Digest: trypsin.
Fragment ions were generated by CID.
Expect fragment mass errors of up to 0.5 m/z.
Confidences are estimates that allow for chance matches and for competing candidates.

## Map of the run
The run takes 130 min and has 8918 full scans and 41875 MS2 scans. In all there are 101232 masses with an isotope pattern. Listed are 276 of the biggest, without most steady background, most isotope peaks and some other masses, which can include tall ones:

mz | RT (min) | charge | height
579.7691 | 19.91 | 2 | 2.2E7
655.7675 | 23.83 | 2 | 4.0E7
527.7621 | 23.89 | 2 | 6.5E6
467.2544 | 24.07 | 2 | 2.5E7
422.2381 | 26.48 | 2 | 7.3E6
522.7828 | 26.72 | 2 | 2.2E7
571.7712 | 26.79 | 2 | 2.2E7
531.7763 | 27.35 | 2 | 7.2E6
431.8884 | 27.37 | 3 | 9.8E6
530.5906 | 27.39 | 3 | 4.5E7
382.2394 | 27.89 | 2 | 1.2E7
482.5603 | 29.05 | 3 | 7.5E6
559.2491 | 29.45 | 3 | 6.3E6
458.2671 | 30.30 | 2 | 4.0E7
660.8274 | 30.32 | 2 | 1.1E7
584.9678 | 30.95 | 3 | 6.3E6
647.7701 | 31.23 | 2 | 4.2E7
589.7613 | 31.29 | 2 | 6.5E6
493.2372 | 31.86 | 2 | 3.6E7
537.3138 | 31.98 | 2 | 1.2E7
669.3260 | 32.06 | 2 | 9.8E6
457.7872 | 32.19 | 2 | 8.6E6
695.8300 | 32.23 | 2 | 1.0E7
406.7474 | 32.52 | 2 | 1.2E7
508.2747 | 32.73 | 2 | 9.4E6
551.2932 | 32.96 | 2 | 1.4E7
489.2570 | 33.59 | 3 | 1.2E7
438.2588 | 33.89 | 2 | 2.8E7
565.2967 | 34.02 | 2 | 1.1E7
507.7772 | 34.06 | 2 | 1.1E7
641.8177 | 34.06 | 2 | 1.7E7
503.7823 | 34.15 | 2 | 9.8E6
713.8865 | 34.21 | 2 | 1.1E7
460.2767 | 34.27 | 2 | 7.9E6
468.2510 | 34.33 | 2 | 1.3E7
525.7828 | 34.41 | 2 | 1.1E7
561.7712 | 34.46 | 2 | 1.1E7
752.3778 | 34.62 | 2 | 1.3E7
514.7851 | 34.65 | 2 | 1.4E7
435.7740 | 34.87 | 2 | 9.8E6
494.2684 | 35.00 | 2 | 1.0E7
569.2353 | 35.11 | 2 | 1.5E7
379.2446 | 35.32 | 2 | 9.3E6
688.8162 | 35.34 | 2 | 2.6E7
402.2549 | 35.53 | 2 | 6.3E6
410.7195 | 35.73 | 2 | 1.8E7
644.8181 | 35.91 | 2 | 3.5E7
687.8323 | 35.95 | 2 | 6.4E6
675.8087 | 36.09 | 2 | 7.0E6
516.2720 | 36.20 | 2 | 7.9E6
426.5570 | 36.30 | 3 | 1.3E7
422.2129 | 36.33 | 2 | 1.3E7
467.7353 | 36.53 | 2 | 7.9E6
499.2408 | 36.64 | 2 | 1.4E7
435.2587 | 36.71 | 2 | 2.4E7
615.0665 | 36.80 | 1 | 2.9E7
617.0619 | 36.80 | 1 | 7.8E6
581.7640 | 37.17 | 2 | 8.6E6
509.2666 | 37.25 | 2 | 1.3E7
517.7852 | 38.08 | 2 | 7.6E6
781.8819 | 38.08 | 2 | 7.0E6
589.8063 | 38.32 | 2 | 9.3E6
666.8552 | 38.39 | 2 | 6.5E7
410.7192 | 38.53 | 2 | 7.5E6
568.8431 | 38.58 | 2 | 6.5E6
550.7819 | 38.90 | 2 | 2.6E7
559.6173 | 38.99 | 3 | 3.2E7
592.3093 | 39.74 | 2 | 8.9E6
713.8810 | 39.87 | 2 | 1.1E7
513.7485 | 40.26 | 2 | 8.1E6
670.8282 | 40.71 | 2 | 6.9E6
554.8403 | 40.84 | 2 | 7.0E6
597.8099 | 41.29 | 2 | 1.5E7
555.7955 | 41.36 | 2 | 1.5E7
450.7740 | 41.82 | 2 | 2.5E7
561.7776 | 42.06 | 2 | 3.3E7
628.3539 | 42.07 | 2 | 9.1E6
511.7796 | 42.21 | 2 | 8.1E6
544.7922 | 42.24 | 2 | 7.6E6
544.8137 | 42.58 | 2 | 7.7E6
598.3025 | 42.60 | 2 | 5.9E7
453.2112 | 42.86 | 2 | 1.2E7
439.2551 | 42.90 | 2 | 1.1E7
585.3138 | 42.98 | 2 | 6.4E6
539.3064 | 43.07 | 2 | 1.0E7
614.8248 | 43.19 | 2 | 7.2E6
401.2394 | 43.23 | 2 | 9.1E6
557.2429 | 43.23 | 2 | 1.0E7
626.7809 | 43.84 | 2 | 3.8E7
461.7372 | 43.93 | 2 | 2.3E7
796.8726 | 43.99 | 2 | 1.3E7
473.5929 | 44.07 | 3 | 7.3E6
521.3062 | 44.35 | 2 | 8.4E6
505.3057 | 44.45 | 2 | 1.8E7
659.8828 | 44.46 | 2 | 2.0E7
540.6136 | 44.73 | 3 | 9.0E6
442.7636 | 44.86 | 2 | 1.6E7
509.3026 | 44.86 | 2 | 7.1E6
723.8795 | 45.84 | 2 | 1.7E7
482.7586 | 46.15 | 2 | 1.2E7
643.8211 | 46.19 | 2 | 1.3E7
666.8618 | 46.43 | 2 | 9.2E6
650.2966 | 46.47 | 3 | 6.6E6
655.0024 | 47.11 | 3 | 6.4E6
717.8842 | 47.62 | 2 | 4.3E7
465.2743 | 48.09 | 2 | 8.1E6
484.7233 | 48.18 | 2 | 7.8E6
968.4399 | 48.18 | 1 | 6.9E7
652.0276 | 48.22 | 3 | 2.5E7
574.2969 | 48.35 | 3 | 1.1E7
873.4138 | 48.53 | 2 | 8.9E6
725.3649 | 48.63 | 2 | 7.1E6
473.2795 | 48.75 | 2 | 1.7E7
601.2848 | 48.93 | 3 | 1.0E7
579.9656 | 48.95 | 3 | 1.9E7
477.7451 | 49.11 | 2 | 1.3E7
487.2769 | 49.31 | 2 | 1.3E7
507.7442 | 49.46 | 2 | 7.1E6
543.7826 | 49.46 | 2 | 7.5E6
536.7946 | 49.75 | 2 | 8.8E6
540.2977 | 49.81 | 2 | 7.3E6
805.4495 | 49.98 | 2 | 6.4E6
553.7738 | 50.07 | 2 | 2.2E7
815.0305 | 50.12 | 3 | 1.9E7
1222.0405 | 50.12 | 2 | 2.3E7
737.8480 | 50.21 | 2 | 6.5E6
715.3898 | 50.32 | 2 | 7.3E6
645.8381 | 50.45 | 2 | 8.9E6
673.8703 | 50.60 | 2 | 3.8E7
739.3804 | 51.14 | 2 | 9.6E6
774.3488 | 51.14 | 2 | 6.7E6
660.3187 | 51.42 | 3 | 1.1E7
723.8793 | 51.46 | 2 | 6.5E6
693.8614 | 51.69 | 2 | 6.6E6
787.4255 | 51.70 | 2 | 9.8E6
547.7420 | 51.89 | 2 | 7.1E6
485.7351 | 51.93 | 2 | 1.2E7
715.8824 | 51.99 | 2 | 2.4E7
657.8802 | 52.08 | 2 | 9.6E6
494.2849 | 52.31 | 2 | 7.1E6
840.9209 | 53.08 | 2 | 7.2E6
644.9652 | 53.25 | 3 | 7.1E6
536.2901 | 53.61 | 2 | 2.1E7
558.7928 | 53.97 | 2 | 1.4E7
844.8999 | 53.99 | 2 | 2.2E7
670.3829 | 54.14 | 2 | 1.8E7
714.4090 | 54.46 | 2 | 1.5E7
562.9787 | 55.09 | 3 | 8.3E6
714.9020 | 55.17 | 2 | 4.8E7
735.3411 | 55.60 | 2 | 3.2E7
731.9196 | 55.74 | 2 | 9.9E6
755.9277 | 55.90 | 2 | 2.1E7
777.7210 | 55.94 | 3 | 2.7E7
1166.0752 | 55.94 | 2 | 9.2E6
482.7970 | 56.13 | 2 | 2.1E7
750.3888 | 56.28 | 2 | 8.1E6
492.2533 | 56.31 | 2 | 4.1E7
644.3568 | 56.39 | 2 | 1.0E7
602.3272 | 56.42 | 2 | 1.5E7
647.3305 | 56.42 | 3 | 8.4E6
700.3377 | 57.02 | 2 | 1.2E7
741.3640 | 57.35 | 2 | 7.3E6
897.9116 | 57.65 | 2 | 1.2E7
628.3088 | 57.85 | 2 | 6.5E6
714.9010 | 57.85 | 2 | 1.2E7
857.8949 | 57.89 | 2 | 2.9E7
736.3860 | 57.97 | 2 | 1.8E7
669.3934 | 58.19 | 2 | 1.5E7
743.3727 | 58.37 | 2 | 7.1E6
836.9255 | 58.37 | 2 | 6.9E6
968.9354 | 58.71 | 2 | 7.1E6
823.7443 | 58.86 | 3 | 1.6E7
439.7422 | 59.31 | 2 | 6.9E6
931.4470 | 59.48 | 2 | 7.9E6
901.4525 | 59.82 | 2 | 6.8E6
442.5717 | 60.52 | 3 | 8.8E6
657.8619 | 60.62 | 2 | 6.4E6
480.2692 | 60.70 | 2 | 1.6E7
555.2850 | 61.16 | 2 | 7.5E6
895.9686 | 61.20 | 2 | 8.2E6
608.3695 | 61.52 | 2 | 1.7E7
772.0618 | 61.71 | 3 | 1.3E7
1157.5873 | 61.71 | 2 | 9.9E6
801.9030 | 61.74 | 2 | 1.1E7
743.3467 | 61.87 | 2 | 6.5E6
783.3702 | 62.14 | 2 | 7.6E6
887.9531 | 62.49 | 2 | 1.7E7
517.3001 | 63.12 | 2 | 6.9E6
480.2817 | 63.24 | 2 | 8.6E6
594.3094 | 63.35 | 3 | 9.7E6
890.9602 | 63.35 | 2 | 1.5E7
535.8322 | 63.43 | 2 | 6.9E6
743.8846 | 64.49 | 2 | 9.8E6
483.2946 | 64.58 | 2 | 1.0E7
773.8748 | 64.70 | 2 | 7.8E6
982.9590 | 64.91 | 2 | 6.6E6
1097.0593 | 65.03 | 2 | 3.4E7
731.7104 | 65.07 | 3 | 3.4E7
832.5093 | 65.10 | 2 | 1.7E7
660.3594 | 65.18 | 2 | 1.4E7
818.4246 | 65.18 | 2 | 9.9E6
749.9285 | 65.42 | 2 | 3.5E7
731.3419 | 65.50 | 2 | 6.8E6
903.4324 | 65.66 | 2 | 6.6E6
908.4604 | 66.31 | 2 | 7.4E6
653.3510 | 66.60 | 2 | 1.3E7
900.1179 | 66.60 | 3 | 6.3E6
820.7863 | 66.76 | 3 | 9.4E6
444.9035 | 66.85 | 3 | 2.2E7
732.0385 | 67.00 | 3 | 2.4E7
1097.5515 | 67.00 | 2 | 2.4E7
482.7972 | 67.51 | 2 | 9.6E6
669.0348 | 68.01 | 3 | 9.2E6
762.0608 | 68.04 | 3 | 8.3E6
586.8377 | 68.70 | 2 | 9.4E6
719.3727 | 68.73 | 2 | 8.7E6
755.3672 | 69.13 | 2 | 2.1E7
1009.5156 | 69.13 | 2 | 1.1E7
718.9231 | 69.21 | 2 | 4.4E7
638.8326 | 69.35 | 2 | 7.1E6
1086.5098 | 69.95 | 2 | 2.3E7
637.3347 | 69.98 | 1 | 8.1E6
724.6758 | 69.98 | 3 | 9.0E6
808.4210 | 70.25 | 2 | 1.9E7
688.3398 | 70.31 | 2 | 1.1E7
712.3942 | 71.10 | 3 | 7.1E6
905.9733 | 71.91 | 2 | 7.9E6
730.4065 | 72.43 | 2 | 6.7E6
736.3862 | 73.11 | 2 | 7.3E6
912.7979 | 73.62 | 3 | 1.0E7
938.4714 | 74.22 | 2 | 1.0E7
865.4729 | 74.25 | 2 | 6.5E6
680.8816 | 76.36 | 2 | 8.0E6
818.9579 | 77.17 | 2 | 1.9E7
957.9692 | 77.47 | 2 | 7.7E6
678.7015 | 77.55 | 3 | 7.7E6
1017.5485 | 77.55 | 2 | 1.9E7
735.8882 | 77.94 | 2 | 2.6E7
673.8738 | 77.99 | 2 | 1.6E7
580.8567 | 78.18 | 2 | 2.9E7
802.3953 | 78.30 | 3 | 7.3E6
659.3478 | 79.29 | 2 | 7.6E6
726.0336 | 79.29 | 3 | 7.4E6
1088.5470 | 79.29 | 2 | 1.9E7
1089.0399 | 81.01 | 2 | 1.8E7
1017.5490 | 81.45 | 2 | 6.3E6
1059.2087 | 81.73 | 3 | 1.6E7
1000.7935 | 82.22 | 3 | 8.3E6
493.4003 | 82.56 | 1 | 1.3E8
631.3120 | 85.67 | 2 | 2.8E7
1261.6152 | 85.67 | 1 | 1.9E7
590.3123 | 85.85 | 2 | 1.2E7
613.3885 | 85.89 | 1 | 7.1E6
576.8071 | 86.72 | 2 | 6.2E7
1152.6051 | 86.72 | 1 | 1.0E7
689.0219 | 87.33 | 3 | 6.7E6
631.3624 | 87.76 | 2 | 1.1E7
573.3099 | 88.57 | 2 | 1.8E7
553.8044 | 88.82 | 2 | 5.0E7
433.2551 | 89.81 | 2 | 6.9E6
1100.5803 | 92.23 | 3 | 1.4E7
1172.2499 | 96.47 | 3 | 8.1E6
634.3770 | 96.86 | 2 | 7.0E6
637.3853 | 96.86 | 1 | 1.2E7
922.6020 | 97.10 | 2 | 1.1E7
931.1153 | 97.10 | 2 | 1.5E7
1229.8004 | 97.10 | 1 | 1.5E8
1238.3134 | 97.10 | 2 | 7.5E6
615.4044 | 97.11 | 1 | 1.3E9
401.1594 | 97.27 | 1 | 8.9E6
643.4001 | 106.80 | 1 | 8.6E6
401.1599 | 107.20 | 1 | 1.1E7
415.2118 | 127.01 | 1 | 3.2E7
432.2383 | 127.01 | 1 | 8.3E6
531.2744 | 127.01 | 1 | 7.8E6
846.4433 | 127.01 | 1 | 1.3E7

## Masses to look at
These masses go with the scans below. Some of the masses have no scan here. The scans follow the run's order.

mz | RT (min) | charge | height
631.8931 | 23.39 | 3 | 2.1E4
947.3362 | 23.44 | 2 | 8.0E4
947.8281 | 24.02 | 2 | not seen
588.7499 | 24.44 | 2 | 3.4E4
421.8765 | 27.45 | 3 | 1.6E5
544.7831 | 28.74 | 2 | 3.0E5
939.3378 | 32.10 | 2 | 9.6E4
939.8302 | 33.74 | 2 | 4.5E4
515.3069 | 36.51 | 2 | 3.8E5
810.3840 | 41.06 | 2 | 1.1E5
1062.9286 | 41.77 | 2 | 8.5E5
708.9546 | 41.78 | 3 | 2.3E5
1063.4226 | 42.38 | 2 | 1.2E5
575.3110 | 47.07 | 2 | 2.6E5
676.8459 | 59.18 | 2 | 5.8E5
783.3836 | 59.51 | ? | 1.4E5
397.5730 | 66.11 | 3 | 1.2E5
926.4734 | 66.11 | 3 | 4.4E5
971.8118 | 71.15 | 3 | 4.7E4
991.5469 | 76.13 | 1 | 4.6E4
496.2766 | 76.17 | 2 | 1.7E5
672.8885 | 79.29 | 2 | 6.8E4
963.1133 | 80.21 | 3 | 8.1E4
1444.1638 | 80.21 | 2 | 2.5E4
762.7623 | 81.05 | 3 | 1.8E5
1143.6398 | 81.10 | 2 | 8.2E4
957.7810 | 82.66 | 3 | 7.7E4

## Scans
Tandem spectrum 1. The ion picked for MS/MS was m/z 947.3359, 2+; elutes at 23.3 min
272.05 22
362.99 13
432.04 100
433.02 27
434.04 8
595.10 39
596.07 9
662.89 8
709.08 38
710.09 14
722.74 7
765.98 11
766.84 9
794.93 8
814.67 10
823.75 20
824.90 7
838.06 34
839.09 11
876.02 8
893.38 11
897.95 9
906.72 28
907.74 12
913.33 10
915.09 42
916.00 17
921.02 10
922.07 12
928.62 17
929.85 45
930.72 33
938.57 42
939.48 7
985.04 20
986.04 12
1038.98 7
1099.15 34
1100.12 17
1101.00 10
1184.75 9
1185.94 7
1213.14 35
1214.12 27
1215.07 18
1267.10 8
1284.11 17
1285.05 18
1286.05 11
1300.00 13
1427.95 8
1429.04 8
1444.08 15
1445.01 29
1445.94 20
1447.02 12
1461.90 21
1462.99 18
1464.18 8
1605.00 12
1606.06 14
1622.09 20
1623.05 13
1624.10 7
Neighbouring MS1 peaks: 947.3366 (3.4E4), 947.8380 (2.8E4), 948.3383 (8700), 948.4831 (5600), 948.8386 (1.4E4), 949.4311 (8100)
Peak assignments: y2 +PR (272.05); y3 +C[Carbamidomethyl] (432.04); y4 +Y (595.10); y5 +N (709.08); y6 +E (838.06); y7 +M[Oxidation] (985.04); y8 +N (1099.15); y9 +N (1213.14); y10 +A (1284.11); y11^2 +C[Carbamidomethyl] (722.74); y12^2 +S (765.98); y13^2 +D (823.75); b3 +SC[Carbamidomethyl]D (362.99); b7 (794.93); b13 (1622.09); y13-H2O^2 (814.67); b6-H2O (662.89); b9-NH3 (1038.98); b12-H2O or y11 (1444.08); y3 isotope (433.02); y4 isotope (596.07); y5 isotope (710.09); y6 isotope (839.09); y7 isotope (986.04); y8 isotope (1100.12); y9 isotope (1214.12); b13 isotope (1623.05)
Candidate sequences:
* SC[Carbamidomethyl]DSC[Carbamidomethyl]ANNM[Oxidation]ENYC[Carbamidomethyl]PR (99%)

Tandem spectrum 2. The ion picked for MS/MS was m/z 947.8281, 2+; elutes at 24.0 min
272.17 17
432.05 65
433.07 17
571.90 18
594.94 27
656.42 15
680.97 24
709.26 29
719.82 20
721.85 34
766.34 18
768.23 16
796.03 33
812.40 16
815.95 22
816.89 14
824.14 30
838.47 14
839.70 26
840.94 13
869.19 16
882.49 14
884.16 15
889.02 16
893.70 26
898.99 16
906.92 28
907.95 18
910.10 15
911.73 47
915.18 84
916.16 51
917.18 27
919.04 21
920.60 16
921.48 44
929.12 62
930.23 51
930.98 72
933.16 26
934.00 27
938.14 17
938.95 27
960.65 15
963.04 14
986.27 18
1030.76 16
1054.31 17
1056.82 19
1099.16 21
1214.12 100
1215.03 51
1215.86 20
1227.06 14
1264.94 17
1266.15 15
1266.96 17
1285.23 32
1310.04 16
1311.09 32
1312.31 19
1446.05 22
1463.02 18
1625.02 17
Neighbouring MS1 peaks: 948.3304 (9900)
Relative to scan 1, the neutral mass is about 0.98 Da heavier. The peaks in common include that scan's y2, y3, y4, y5, y8 and y13^2.
Peak assignments: y2 +PR (272.17); y3 +C[Carbamidomethyl] (432.05); y4 +Y (594.94); y5 +N (709.26); y8 +NM[Oxidation]E (1099.16); y9 +N[Deamidated] (1214.12); y10 +A (1285.23); y13^2 +DSC[Carbamidomethyl] (824.14); b6 (680.97); b7 +N[Deamidated] (796.03); b8 +N (910.10); precursor-H2O^2 (938.95); y3 isotope (433.07); y9 isotope (1215.03)
Candidate sequences:
* SC[Carbamidomethyl]DSC[Carbamidomethyl]AN[Deamidated]NM[Oxidation]ENYC[Carbamidomethyl]PR (95%)
* SC[Carbamidomethyl]DSC[Carbamidomethyl]ANN[Deamidated]M[Oxidation]ENYC[Carbamidomethyl]PR (5%)
These differ only in where the modification sits.

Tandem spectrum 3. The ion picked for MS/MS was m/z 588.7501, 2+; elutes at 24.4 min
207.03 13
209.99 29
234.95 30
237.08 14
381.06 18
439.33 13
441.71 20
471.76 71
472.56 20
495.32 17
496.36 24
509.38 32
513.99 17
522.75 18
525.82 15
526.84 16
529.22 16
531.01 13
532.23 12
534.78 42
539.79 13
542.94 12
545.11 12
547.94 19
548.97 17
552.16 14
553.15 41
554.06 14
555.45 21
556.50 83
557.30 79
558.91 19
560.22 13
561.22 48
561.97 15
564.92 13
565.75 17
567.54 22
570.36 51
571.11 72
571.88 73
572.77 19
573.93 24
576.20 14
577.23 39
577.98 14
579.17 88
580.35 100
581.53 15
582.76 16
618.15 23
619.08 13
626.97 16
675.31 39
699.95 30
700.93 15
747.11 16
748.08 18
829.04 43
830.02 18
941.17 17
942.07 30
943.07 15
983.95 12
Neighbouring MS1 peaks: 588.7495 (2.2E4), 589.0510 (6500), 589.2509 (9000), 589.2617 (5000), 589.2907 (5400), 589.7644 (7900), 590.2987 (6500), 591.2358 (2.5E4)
Peak assignments: y3 +M[Oxidation]SK (381.06); y5 +GD (553.15); y6 +M[Oxidation] (699.95); y7 +E (829.04); y8 +L (942.07); y8^2 (471.76); b2 +YA (234.95); a2 (207.03); y5 isotope (554.06); y6 isotope (700.93); y7 isotope (830.02)
Candidate sequences:
* YALEM[Oxidation]GDM[Oxidation]SK (99%)

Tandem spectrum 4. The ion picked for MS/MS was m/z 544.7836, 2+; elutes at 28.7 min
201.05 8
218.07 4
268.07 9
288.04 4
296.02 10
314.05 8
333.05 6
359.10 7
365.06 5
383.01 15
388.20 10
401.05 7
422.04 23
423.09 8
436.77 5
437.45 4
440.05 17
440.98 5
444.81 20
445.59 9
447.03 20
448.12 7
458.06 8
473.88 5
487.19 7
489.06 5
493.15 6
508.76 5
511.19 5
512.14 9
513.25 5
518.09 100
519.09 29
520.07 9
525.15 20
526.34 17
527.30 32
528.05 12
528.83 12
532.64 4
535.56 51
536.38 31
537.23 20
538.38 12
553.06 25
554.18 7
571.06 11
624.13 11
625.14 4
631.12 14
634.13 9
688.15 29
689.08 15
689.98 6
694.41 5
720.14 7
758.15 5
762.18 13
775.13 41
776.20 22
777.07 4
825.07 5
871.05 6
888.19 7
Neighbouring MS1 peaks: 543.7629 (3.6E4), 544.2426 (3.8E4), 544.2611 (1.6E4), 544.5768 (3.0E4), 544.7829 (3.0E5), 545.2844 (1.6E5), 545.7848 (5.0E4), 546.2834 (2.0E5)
Peak assignments: y2 +AK (218.07); y3 +D (333.05); y4 +N (447.03); y5 +A (518.09); y6 +I (631.12); y7 +G (688.15); y8 +S (775.13); y8^2 (388.20); y9^2 +I (444.81); b3 +EAI (314.05); b4 +S (401.05); b5 +G (458.06); b6 +I (571.06); y8-NH3 (758.15); b3-H2O (296.02); b4-H2O (383.01); b5-H2O (440.05); b6-H2O (553.06); b7-H2O (624.13); precursor-H2O^2 (535.56); b5-H2O isotope (440.98); y4 isotope (448.12); y5 isotope (519.09); b6-H2O isotope (554.18); b7-H2O isotope (625.14); y7 isotope (689.08); y8 isotope (776.20)
Candidate sequences:
* EAISGIANDAK (99%)

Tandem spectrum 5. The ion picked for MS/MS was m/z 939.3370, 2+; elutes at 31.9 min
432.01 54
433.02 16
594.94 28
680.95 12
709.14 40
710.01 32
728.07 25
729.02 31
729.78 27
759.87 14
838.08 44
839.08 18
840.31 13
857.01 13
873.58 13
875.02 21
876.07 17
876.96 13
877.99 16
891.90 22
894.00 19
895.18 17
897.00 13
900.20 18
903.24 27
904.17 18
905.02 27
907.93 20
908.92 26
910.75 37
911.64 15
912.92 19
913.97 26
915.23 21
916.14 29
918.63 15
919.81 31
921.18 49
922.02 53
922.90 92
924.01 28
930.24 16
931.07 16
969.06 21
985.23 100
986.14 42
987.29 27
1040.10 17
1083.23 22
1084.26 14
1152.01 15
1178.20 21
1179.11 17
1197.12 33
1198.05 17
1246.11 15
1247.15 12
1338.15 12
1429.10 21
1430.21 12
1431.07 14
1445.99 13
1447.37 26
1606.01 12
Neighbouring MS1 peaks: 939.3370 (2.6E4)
Compared with scan 1, the neutral mass is about 16.00 Da lighter. Shared peaks include scan 1's y3, y4, y5 and y6. Shifted by that mass: scan 1's y7 to 969.06, y8 to 1083.23, y9 to 1197.12.
Peak assignments: y3 +C[Carbamidomethyl]PR (432.01); y4 +Y (594.94); y5 +N (709.14); y6 +E (838.08); y7 +M (969.06); y8 +N (1083.23); y9 +N (1197.12); b6 (680.95); b8 +NN (908.92); b9 +M (1040.10); b10-NH3 (1152.01); b12-NH3 (1429.10); precursor-H2O^2 (930.24); y3 isotope (433.02); y6 isotope (839.08); y8 isotope (1084.26); y9 isotope (1198.05); b12-NH3 isotope (1430.21)
Candidate sequences:
* SC[Carbamidomethyl]DSC[Carbamidomethyl]ANNMENYC[Carbamidomethyl]PR (99%)

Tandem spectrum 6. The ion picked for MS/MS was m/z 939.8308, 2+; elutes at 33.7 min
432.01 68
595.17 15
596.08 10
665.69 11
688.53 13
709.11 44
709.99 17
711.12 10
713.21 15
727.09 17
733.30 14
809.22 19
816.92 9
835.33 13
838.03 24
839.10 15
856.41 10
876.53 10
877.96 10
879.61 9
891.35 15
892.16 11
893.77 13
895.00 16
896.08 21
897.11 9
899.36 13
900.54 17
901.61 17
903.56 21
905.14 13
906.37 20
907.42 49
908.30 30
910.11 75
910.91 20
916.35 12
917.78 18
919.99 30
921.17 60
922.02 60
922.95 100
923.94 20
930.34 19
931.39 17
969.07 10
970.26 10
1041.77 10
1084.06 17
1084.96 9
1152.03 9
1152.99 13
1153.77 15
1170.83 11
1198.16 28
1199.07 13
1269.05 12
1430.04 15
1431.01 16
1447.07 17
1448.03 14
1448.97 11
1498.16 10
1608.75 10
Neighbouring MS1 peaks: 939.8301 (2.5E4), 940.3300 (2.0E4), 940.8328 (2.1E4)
Compared with scan 5, this peptide measures about 0.99 Da heavier. Recurring here: scan 5's y3, y4, y5, y6 and y7.
Peak assignments: y3 +C[Carbamidomethyl]PR (432.01); y4 +Y (595.17); y5 +N (709.11); y6 +E (838.03); y7 +M (969.07); y8 +N[Deamidated] (1084.06); y9 +N (1198.16); y10 +A (1269.05); y14^2 (896.08); b8 (910.11); b12 (1447.07); b10-H2O (1152.03); y5 isotope (709.99); y6 isotope (839.10); y8 isotope (1084.96); y9 isotope (1199.07); b12 isotope (1448.03)
Candidate sequences:
* SC[Carbamidomethyl]DSC[Carbamidomethyl]ANN[Deamidated]MENYC[Carbamidomethyl]PR (90%)
* SC[Carbamidomethyl]DSC[Carbamidomethyl]AN[Deamidated]NMENYC[Carbamidomethyl]PR (5%)
These differ only in where the modification sits.

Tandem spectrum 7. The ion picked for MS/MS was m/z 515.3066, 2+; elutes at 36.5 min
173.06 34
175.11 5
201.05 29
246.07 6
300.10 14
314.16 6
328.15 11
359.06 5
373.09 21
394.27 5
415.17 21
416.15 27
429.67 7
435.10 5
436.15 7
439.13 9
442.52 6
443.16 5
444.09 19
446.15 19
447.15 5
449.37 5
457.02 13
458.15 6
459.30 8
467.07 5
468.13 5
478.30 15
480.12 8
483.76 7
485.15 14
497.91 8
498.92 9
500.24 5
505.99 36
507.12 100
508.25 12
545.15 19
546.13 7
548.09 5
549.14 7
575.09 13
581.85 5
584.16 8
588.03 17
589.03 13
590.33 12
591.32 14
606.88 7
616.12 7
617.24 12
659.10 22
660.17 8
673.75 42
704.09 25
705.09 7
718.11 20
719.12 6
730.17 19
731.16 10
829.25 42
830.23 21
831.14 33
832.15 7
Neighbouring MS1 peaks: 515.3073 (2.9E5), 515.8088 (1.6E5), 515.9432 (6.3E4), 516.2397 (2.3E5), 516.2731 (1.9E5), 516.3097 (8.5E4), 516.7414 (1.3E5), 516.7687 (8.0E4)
Peak assignments: y1 +R (175.11); y2 +A (246.07); y3 +L (359.06); y4 +S (446.15); y5 +V (545.15); y7 +NA (730.17); y8 +V (829.25); y8^2 (415.17); b2 +TV (201.05); b3 +V (300.10); b5 +NA (485.15); b6 +V (584.16); b5-H2O (467.07); a2 (173.06); precursor-H2O^2 (505.99); precursor-NH3^2 (507.12); y4 isotope (447.15); y5 isotope (546.13); y7 isotope (731.16); y8 isotope (830.23)
Candidate sequences:
* TVVNAVSLAR (99%)

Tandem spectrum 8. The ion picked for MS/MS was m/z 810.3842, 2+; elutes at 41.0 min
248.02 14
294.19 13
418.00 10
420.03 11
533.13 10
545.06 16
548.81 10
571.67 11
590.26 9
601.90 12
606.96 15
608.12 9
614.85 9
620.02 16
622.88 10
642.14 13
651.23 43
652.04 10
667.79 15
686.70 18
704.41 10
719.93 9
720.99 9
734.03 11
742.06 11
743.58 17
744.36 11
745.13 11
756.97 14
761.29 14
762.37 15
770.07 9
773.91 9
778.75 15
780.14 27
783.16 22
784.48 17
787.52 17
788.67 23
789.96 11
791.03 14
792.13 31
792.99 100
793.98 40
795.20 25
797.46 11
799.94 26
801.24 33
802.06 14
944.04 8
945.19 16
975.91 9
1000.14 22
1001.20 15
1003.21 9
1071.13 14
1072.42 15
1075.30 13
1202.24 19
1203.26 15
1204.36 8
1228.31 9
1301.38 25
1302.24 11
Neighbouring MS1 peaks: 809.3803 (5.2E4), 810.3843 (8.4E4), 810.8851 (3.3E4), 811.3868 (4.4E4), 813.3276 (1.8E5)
Peak assignments: y4 (418.00); y6 +AM (620.02); y11 (1075.30); b5 (545.06); b6 +P (642.14); b10 (1000.14); b12 +AM (1202.24); b13 +V (1301.38); b13^2 (651.23); precursor-H2O^2 (801.24); b10 isotope (1001.20); b12 isotope (1203.26); b13 isotope (1302.24)
Candidate sequences:
* KLESSPSEAAAMVAND (99%)

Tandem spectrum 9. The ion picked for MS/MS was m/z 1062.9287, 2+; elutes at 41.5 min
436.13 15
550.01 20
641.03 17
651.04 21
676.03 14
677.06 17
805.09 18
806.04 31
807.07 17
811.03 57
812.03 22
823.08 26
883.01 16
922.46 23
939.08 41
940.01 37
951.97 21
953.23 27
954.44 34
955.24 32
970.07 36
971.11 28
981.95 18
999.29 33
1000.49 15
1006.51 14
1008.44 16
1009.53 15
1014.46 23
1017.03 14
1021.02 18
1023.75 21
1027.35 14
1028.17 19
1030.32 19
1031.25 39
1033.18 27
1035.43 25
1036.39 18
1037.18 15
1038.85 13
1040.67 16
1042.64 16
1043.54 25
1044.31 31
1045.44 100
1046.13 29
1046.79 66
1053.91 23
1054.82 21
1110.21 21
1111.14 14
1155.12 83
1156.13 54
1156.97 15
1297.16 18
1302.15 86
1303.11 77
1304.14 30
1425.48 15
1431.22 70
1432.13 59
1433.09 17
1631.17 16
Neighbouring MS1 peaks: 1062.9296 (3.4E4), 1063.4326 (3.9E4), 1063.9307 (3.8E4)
Peak assignments: y4 (550.01); y5 +T (651.04); y6 +C[Carbamidomethyl] (811.03); y7 +Q (939.08); y9 +SE (1155.12); y10 +F (1302.15); y11 +E (1431.22); y15^2 (954.44); b7 (823.08); b8 +F (970.07); b6-H2O (676.03); b6-NH3 (677.06); b7-H2O (805.09); b7-NH3 (806.04); b11-NH3 (1297.16); precursor-H2O^2 (1053.91); b7-NH3 isotope (807.07); y6 isotope (812.03); b8 isotope (971.11); y9 isotope (1156.13); y10 isotope (1303.11); y11 isotope (1432.13)
Candidate sequences:
* SEYNSLEFSEQC[Carbamidomethyl]TNC[Carbamidomethyl]EK (99%)

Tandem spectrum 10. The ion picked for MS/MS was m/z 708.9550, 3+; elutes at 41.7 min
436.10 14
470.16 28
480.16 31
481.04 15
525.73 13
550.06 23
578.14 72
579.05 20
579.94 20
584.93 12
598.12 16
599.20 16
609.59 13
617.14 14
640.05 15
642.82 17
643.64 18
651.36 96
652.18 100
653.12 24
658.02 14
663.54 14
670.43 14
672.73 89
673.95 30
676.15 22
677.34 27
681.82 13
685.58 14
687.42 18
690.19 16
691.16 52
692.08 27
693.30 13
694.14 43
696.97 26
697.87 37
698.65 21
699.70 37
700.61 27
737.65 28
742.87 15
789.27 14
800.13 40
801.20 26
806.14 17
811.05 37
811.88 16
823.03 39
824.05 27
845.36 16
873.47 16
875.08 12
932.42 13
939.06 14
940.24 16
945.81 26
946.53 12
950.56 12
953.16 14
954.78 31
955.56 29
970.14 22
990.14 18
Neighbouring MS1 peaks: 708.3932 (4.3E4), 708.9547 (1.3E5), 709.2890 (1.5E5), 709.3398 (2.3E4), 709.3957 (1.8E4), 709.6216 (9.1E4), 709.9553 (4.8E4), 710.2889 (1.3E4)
Same neutral mass as scan 9, at another charge and at about the same time. Recurring here: scan 9's b7, b8, y4, y6, y7 and y15^2.
Peak assignments: y3 +C[Carbamidomethyl]EK (436.10); y4 +N (550.06); y6 +C[Carbamidomethyl]T (811.05); y7 +Q (939.06); y9^2 +SE (578.14); y10^2 +F (652.18); y14^2 (873.47); y15^2 +Y (954.78); b6 (694.14); b7 +E (823.03); b8 +F (970.14); b12^2 (737.65); b14^2 +TN (845.36); b6-H2O (676.15); y6 isotope (811.88)
Candidate sequences:
* SEYNSLEFSEQC[Carbamidomethyl]TNC[Carbamidomethyl]EK (99%)

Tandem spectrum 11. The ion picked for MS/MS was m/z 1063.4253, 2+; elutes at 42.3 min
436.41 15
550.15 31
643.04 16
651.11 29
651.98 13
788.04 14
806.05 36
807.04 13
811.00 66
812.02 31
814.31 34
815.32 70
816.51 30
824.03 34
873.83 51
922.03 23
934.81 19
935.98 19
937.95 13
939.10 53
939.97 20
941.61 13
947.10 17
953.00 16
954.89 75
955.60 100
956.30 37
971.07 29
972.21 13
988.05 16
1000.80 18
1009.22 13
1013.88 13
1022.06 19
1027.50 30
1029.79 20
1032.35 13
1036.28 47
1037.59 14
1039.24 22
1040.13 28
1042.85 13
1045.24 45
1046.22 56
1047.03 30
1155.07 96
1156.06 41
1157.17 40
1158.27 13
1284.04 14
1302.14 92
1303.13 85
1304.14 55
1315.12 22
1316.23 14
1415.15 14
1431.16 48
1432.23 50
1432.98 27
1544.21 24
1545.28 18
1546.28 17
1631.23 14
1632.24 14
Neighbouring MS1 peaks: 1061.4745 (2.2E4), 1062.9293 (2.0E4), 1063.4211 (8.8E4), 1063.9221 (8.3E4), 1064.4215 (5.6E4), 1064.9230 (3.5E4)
Relative to scan 10, the neutral mass is about 0.99 Da heavier. Recurring here: scan 10's y4, y6, y7 and y14^2.
Peak assignments: y4 (550.15); y5 +T (651.11); y6 +C[Carbamidomethyl] (811.00); y7 +Q (939.10); y9 +SE (1155.07); y10 +F (1302.14); y11 +E (1431.16); y12 +L (1544.21); y13 +S (1631.23); y14^2 +N[Deamidated] (873.83); y15^2 +Y (955.60); b7 (824.03); b8 +F (971.07); b11 +SEQ (1315.12); y7-NH3 (922.03); b7-H2O (806.05); b8-H2O (953.00); b9-H2O (1040.13); y5 isotope (651.98); y6 isotope (812.02); y7 isotope (939.97); b8 isotope (972.21); y9 isotope (1156.06); y10 isotope (1303.13); b11 isotope (1316.23); y11 isotope (1432.23); y12 isotope (1545.28); y13 isotope (1632.24)
Candidate sequences:
* SEYN[Deamidated]SLEFSEQC[Carbamidomethyl]TNC[Carbamidomethyl]EK (85%)

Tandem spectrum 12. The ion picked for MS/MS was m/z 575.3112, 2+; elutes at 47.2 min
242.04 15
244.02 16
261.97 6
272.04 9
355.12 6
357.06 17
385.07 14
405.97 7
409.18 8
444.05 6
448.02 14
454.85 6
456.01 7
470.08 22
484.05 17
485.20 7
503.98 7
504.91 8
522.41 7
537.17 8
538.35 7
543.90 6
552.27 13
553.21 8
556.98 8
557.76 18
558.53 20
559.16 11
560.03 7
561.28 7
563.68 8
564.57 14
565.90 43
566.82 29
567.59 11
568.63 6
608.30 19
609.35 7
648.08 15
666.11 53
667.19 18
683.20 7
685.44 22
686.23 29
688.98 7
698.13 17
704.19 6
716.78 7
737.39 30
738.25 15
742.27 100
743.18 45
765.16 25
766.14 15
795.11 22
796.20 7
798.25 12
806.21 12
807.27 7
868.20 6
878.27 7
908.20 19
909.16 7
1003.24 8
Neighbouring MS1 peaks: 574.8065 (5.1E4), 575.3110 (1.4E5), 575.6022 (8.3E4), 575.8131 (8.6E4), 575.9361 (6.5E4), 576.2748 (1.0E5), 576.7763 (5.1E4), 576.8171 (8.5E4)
Peak assignments: none made
Candidate sequences: none found

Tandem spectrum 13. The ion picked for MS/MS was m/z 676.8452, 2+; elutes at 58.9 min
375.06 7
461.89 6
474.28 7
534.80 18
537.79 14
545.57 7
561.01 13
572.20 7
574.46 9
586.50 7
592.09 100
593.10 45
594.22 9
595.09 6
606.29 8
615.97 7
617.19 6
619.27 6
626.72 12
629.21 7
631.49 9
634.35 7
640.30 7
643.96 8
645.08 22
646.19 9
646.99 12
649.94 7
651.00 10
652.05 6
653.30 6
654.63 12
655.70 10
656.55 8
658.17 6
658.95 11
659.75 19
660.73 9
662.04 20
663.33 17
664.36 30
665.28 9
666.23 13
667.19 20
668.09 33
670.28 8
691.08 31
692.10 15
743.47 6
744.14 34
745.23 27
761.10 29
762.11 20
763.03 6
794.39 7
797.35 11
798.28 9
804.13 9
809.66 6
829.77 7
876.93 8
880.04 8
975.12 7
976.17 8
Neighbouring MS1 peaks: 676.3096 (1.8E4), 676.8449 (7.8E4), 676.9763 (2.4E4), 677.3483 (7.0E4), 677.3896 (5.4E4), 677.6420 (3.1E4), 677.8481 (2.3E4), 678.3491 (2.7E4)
Peak assignments: y5 (592.09); y6 +V (691.08); y7 +L (804.13); y10^2 +VGN (537.79); b6 (662.04); b7 +V (761.10); b6-NH3 (645.08); b7-NH3 (744.14); precursor-H2O^2 (668.09); y5 isotope (593.10); b6-NH3 isotope (646.19); y6 isotope (692.10)
Candidate sequences:
* YDVGNLVPSNFK (99%)

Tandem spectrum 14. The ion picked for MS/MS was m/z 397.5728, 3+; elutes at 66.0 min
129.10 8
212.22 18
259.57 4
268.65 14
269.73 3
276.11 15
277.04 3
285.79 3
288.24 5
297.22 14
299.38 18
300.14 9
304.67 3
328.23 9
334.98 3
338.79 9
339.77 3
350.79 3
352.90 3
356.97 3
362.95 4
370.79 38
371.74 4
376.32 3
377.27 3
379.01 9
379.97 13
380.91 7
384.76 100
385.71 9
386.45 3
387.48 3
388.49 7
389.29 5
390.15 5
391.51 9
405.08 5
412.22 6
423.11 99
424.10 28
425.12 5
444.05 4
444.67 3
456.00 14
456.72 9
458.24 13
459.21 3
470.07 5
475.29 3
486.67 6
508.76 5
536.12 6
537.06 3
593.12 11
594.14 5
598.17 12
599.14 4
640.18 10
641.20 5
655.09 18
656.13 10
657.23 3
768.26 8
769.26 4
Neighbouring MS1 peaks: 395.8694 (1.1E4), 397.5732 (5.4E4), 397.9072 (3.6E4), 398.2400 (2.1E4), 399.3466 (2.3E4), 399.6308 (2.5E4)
Peak assignments: y2 +TR (276.11); y3 +F (423.11); y3^2 (212.22); y4 +L (536.12); y4^2 (268.65); y5 +G (593.12); y5^2 (297.22); y8^2 +GLW (475.29); b4 (412.22); b5 +W (598.17); b6 +G (655.09); b6^2 (328.23); b7 +L (768.26); b7^2 (384.76); b8^2 +F (458.24); b9^2 +T (508.76); y3-H2O (405.08); precursor-H2O^3 (391.51); y3 isotope (424.10); y4 isotope (537.06); y5 isotope (594.14); b5 isotope (599.14); b6 isotope (656.13); b7 isotope (769.26)
Candidate sequences:
* KLGLWGLFTR (99%)

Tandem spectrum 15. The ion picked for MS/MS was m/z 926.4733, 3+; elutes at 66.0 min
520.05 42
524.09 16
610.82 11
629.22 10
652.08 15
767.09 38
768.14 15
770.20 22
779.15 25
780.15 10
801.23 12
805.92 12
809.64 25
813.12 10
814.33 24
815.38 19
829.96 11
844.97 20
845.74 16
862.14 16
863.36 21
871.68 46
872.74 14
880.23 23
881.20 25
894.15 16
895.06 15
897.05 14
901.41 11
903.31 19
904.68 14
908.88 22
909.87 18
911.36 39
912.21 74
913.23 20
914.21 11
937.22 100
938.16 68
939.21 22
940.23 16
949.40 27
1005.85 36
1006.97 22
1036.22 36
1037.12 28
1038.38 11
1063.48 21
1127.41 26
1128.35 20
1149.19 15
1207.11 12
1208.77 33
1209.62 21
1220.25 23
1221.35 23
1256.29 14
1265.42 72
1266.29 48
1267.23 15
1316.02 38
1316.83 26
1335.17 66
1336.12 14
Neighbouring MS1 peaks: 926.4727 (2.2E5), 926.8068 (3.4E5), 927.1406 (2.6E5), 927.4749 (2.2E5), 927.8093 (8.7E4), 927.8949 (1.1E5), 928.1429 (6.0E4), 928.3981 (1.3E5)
Peak assignments: y4 (524.09); y5 +Q (652.08); y6 +D (767.09); y7 +L (880.23); y8 +G (937.22); y9 +V (1036.22); y11 +AL (1220.25); y11^2 (610.82); b7 (829.96); b14^2 (779.15); b16^2 +AL (871.68); b18^2 +VG (949.40); b19^2 +L (1005.85); b20^2 +D (1063.48); b21^2 +Q (1127.41); b22^2 +Y (1208.77); b23^2 +I (1265.42); b24^2 +T (1316.02); b7-NH3 (813.12); y7-H2O or b16-H2O^2 (862.14); y6 isotope (768.14); y8 isotope (938.16); y9 isotope (1037.12)
Candidate sequences:
* KQETVEDVPC[Carbamidomethyl]GNTVALVGLDQYITK (99%)

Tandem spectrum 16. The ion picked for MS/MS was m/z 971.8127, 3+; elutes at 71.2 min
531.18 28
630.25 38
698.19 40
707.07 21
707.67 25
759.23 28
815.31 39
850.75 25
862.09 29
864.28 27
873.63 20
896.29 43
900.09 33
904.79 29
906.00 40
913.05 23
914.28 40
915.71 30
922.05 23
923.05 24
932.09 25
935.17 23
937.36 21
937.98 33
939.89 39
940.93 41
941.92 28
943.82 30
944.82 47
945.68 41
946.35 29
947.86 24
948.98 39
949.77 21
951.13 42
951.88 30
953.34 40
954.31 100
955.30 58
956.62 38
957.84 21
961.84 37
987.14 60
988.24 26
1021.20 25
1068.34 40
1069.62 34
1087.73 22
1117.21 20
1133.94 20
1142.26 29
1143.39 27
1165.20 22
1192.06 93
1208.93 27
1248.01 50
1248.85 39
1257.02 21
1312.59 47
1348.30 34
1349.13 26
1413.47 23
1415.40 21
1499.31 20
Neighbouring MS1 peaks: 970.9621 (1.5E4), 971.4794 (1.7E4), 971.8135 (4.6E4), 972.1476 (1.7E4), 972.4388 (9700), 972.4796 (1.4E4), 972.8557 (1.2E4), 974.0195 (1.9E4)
Peak assignments: y4 (531.18); y5 +V (630.25); y6 +E (759.23); y12^2 (707.67); y14^2 +TD (815.31); y15^2 +A (850.75); b16^2 (914.28); b18^2 +VD (1021.20); b20^2 +LE (1142.26); b21^2 +V (1192.06); b22^2 +L (1248.01); b23^2 +Q (1312.59)
Candidate sequences:
* ELEGIHYEIQATDPTEVDLEVLQDR as its M+1 isotope (98%)

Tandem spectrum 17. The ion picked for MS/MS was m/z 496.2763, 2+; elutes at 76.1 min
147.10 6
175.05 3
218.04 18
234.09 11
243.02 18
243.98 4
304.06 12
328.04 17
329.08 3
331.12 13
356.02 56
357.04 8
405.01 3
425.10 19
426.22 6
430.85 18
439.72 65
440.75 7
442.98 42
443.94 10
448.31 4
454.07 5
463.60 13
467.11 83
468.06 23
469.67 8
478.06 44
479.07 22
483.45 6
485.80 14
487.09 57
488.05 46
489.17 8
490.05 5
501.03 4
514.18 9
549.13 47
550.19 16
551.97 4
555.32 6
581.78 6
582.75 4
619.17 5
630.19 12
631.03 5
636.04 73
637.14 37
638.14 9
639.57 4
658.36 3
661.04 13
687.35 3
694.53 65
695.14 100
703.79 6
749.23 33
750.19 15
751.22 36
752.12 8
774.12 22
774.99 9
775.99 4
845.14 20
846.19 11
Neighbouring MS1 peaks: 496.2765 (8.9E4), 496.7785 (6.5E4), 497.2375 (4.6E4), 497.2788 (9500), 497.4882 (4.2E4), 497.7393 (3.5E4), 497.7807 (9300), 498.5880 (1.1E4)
Peak assignments: y1 +K (147.10); y2 +A (218.04); y3 +L (331.12); y4 +F (478.06); y5 +A (549.13); y6 +S (636.04); y7 +L (749.23); y8^2 +E (439.72); b2 +[Acetyl]-AE (243.02); b3 +L (356.02); b4 +S (442.98); b5 +A (514.18); b6 +F (661.04); b7 +L (774.12); b8 +A (845.14); y6-NH3 (619.17); b4-H2O (425.10); a3 (328.04); precursor-H2O^2 (487.09); b3 isotope (357.04); b4-H2O isotope (426.22); b4 isotope (443.94); y5 isotope (550.19); y6 isotope (637.14); y7 isotope (750.19); b7 isotope (774.99); b8 isotope (846.19)
Candidate sequences:
* [Acetyl]-AELSAFLAK (99%)

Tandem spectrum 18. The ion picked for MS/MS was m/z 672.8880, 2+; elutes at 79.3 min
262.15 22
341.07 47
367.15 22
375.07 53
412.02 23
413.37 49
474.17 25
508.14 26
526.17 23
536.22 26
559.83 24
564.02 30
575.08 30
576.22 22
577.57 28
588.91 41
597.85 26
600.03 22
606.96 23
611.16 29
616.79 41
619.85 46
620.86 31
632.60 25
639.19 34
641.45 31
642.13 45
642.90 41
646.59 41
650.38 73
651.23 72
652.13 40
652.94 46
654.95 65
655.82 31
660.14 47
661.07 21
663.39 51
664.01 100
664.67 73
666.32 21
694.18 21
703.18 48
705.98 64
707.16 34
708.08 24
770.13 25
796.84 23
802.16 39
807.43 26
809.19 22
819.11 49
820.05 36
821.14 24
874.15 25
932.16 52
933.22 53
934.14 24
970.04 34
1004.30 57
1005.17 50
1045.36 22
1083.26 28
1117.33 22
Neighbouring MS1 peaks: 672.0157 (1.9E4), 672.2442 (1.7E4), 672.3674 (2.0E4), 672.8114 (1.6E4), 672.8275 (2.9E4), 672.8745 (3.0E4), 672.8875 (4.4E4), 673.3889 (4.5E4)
Peak assignments: y3 +ISR (375.07); y4 +V (474.17); y5 +T (575.08); y6 +Q (703.18); y7 +V (802.16); y8 +M (933.22); y9 +A (1004.30); y10 +I (1117.33); b3 +NLI (341.07); b4 +A (412.02); b6 +MV (642.13); b7 +Q (770.13); b5-NH3 (526.17); precursor-H2O^2 (664.01); y8 isotope (934.14)
Candidate sequences:
* NLIAMVQTVISR (99%)

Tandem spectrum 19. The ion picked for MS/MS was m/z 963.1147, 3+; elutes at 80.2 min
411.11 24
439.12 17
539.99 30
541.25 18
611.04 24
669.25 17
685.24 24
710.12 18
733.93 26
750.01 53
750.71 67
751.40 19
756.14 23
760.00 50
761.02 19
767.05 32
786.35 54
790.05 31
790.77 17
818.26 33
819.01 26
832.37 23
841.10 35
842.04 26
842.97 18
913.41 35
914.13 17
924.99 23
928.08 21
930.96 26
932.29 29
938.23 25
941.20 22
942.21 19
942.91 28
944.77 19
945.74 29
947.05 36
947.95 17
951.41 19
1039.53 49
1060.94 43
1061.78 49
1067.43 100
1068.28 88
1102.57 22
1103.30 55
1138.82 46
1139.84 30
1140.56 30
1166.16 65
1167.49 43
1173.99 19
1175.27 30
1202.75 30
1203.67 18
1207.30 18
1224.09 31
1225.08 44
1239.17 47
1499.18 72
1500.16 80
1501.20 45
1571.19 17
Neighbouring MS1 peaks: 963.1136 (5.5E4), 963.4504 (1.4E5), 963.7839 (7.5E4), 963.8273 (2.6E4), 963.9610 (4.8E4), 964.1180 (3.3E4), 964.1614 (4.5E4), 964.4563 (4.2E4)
Peak assignments: y3 +YTK (411.11); y4 +E (539.99); y16^2 (932.29); y21^2 (1225.08); b4 (439.12); b12^2 (669.25); b13^2 +E (733.93); b14^2 +L (790.77); b15^2 +T (841.10); b18^2 +YNY (1060.94); b20^2 +GV (1138.82); b22^2 +AE (1239.17); b16-H2O^2 or y8-NH3 (913.41)
Candidate sequences:
* M[Oxidation]GYAPEEETTVLELTYNYGVAEYTK (90%)

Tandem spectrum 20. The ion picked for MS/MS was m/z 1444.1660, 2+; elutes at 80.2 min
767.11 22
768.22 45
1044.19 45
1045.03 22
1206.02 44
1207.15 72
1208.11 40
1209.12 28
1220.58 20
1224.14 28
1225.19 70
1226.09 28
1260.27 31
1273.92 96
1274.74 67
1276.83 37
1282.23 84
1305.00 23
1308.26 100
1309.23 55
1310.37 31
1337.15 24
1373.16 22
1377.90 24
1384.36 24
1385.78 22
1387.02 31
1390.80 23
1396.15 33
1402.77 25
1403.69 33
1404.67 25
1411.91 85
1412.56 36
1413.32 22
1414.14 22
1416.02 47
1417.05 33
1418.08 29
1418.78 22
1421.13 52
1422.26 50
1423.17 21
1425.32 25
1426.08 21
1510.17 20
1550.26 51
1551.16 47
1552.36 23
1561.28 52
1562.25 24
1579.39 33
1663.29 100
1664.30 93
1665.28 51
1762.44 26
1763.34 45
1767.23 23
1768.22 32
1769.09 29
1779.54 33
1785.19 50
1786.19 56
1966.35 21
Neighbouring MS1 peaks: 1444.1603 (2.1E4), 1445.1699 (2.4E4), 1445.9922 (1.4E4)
Peak assignments: y7 (767.11); y9 +NY (1044.19); y10 +Y (1207.15); y11 +T (1308.26); y13 +EL (1550.26); y15 +VL (1762.44); y21^2 (1225.19); y22^2 +A (1260.27); b11 (1224.14); b12 +L (1337.15); b14 +EL (1579.39); y9 isotope (1045.03); y10 isotope (1208.11); y11 isotope (1309.23); y13 isotope (1551.16)
Candidate sequences:
* M[Oxidation]GYAPEEETTVLELTYNYGVAEYTK (90%)

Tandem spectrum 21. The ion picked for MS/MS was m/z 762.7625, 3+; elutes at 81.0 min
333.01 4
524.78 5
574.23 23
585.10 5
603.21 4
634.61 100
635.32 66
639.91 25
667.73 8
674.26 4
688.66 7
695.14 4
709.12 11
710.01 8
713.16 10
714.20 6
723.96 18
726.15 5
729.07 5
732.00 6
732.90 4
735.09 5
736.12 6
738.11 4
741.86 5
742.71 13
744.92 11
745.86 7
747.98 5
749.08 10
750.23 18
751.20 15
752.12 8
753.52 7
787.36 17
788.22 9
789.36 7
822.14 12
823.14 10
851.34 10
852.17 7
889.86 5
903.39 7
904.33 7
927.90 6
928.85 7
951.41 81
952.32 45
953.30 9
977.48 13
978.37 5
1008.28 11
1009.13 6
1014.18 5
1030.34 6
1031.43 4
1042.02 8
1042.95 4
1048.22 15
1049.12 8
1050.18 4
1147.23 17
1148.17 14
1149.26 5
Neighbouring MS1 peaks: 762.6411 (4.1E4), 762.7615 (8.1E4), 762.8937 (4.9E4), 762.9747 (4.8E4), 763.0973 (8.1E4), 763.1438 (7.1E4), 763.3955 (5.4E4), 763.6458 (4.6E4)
Peak assignments: y3 +EGK (333.01); y6 +NYV (709.12); y7 +L (822.14); y9 +SV (1008.28); y14^2 (787.36); y15^2 +Q (851.34); y17^2 +SI (951.41); y19^2 +AS (1030.34); b6 (585.10); b7 +Q (713.16); b12^2 (639.91); b17^2 (927.90); b18^2 +V (977.48); b19^2 +E (1042.02); y8-H2O (903.39); b11-H2O^2 (574.23); b14-H2O^2 (723.96); b7 isotope (714.20); y9 isotope (1009.13)
Candidate sequences:
* IIASSIQPLQNLSVLNYVEGK (90%)

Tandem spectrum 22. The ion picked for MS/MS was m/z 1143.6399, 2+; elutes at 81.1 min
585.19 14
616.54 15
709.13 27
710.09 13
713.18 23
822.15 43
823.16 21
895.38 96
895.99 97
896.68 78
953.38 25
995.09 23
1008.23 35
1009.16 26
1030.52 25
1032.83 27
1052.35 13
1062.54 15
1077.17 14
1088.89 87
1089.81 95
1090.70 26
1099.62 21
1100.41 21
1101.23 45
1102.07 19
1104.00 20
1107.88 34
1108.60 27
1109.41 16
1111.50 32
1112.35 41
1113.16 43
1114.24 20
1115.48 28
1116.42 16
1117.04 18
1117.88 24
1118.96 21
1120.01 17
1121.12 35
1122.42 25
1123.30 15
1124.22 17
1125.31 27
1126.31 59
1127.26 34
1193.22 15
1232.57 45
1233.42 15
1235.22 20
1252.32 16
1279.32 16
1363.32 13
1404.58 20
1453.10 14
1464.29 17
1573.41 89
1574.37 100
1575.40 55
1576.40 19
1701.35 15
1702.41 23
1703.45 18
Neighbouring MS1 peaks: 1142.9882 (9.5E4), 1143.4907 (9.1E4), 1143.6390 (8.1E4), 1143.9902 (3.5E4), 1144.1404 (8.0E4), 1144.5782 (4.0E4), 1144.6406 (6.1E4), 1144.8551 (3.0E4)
Same neutral mass as scan 21, at another charge and at about the same time. Shared peaks include that scan's b6, b7, y6, y7, y9 and y19^2.
Peak assignments: y6 (709.13); y7 +L (822.15); y9 +SV (1008.23); y11 +NL (1235.22); y12 +Q (1363.32); y14 +PL (1573.41); y18^2 (995.09); y19^2 +A (1030.52); b6 (585.19); b7 +Q (713.18); a9 (895.38); y6 isotope (710.09); y7 isotope (823.16); y9 isotope (1009.16)
Candidate sequences:
* IIASSIQPLQNLSVLNYVEGK (60%)

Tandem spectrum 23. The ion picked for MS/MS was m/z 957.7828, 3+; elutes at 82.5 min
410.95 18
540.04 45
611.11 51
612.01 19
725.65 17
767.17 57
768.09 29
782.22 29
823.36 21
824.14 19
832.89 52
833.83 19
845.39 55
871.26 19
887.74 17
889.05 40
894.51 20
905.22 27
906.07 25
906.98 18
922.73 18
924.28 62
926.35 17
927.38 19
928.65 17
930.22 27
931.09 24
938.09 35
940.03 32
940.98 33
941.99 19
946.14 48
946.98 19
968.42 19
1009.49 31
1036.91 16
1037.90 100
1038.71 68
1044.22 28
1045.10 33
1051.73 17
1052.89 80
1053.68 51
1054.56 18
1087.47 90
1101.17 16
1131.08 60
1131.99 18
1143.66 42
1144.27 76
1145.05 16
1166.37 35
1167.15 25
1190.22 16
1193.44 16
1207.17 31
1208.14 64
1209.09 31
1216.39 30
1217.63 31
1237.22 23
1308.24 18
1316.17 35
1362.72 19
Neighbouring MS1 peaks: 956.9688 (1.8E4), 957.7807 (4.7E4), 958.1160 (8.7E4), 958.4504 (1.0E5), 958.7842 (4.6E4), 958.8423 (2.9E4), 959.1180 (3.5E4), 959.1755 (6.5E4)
Relative to scan 19, this peptide measures about 16.00 Da lighter. Shared peaks include that scan's y3 and y4. Shifted by that mass, divided by the ion's charge: scan 19's b13^2 to 725.65, b15^2 to 832.89, b18^2 to 1052.89, b20^2 to 1131.08.
Peak assignments: y3 +YTK (410.95); y4 +E (540.04); y5 +A (611.11); y7 +GV (767.17); y8 +Y (930.22); y9 +N (1044.22); b13^2 (725.65); b14^2 +L (782.22); b15^2 +T (832.89); b18^2 +YNY (1052.89); b20^2 +GV (1131.08); b21^2 +A (1166.37); y14-H2O^2 (823.36); b16-H2O^2 (905.22); y5 isotope (612.01); y7 isotope (768.09)
Candidate sequences:
* MGYAPEEETTVLELTYNYGVAEYTK (90%)

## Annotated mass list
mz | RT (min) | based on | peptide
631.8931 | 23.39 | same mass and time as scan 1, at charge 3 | SC[Carbamidomethyl]DSC[Carbamidomethyl]ANNM[Oxidation]ENYC[Carbamidomethyl]PR
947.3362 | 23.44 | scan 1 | SC[Carbamidomethyl]DSC[Carbamidomethyl]ANNM[Oxidation]ENYC[Carbamidomethyl]PR
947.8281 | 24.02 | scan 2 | SC[Carbamidomethyl]DSC[Carbamidomethyl]AN[Deamidated]NM[Oxidation]ENYC[Carbamidomethyl]PR (site uncertain)
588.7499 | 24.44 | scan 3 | YALEM[Oxidation]GDM[Oxidation]SK
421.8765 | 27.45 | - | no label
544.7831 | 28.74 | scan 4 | EAISGIANDAK
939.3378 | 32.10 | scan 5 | SC[Carbamidomethyl]DSC[Carbamidomethyl]ANNMENYC[Carbamidomethyl]PR
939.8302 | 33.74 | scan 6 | SC[Carbamidomethyl]DSC[Carbamidomethyl]ANN[Deamidated]MENYC[Carbamidomethyl]PR (site uncertain)
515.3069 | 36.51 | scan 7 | TVVNAVSLAR
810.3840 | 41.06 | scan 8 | KLESSPSEAAAMVAND
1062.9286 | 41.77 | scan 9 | SEYNSLEFSEQC[Carbamidomethyl]TNC[Carbamidomethyl]EK
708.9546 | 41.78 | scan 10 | SEYNSLEFSEQC[Carbamidomethyl]TNC[Carbamidomethyl]EK
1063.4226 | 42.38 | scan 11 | SEYN[Deamidated]SLEFSEQC[Carbamidomethyl]TNC[Carbamidomethyl]EK
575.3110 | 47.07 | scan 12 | no label
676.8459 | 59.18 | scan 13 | YDVGNLVPSNFK
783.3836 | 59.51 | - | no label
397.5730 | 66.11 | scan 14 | KLGLWGLFTR
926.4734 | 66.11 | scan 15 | KQETVEDVPC[Carbamidomethyl]GNTVALVGLDQYITK
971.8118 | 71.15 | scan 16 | ELEGIHYEIQATDPTEVDLEVLQDR as its M+1 isotope
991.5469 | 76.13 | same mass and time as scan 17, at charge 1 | [Acetyl]-AELSAFLAK
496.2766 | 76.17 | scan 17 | [Acetyl]-AELSAFLAK
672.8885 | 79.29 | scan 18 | NLIAMVQTVISR
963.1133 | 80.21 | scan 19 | M[Oxidation]GYAPEEETTVLELTYNYGVAEYTK
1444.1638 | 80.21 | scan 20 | M[Oxidation]GYAPEEETTVLELTYNYGVAEYTK
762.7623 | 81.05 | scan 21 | IIASSIQPLQNLSVLNYVEGK
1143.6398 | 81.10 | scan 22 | IIASSIQPLQNLSVLNYVEGK (uncertain)
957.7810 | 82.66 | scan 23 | MGYAPEEETTVLELTYNYGVAEYTK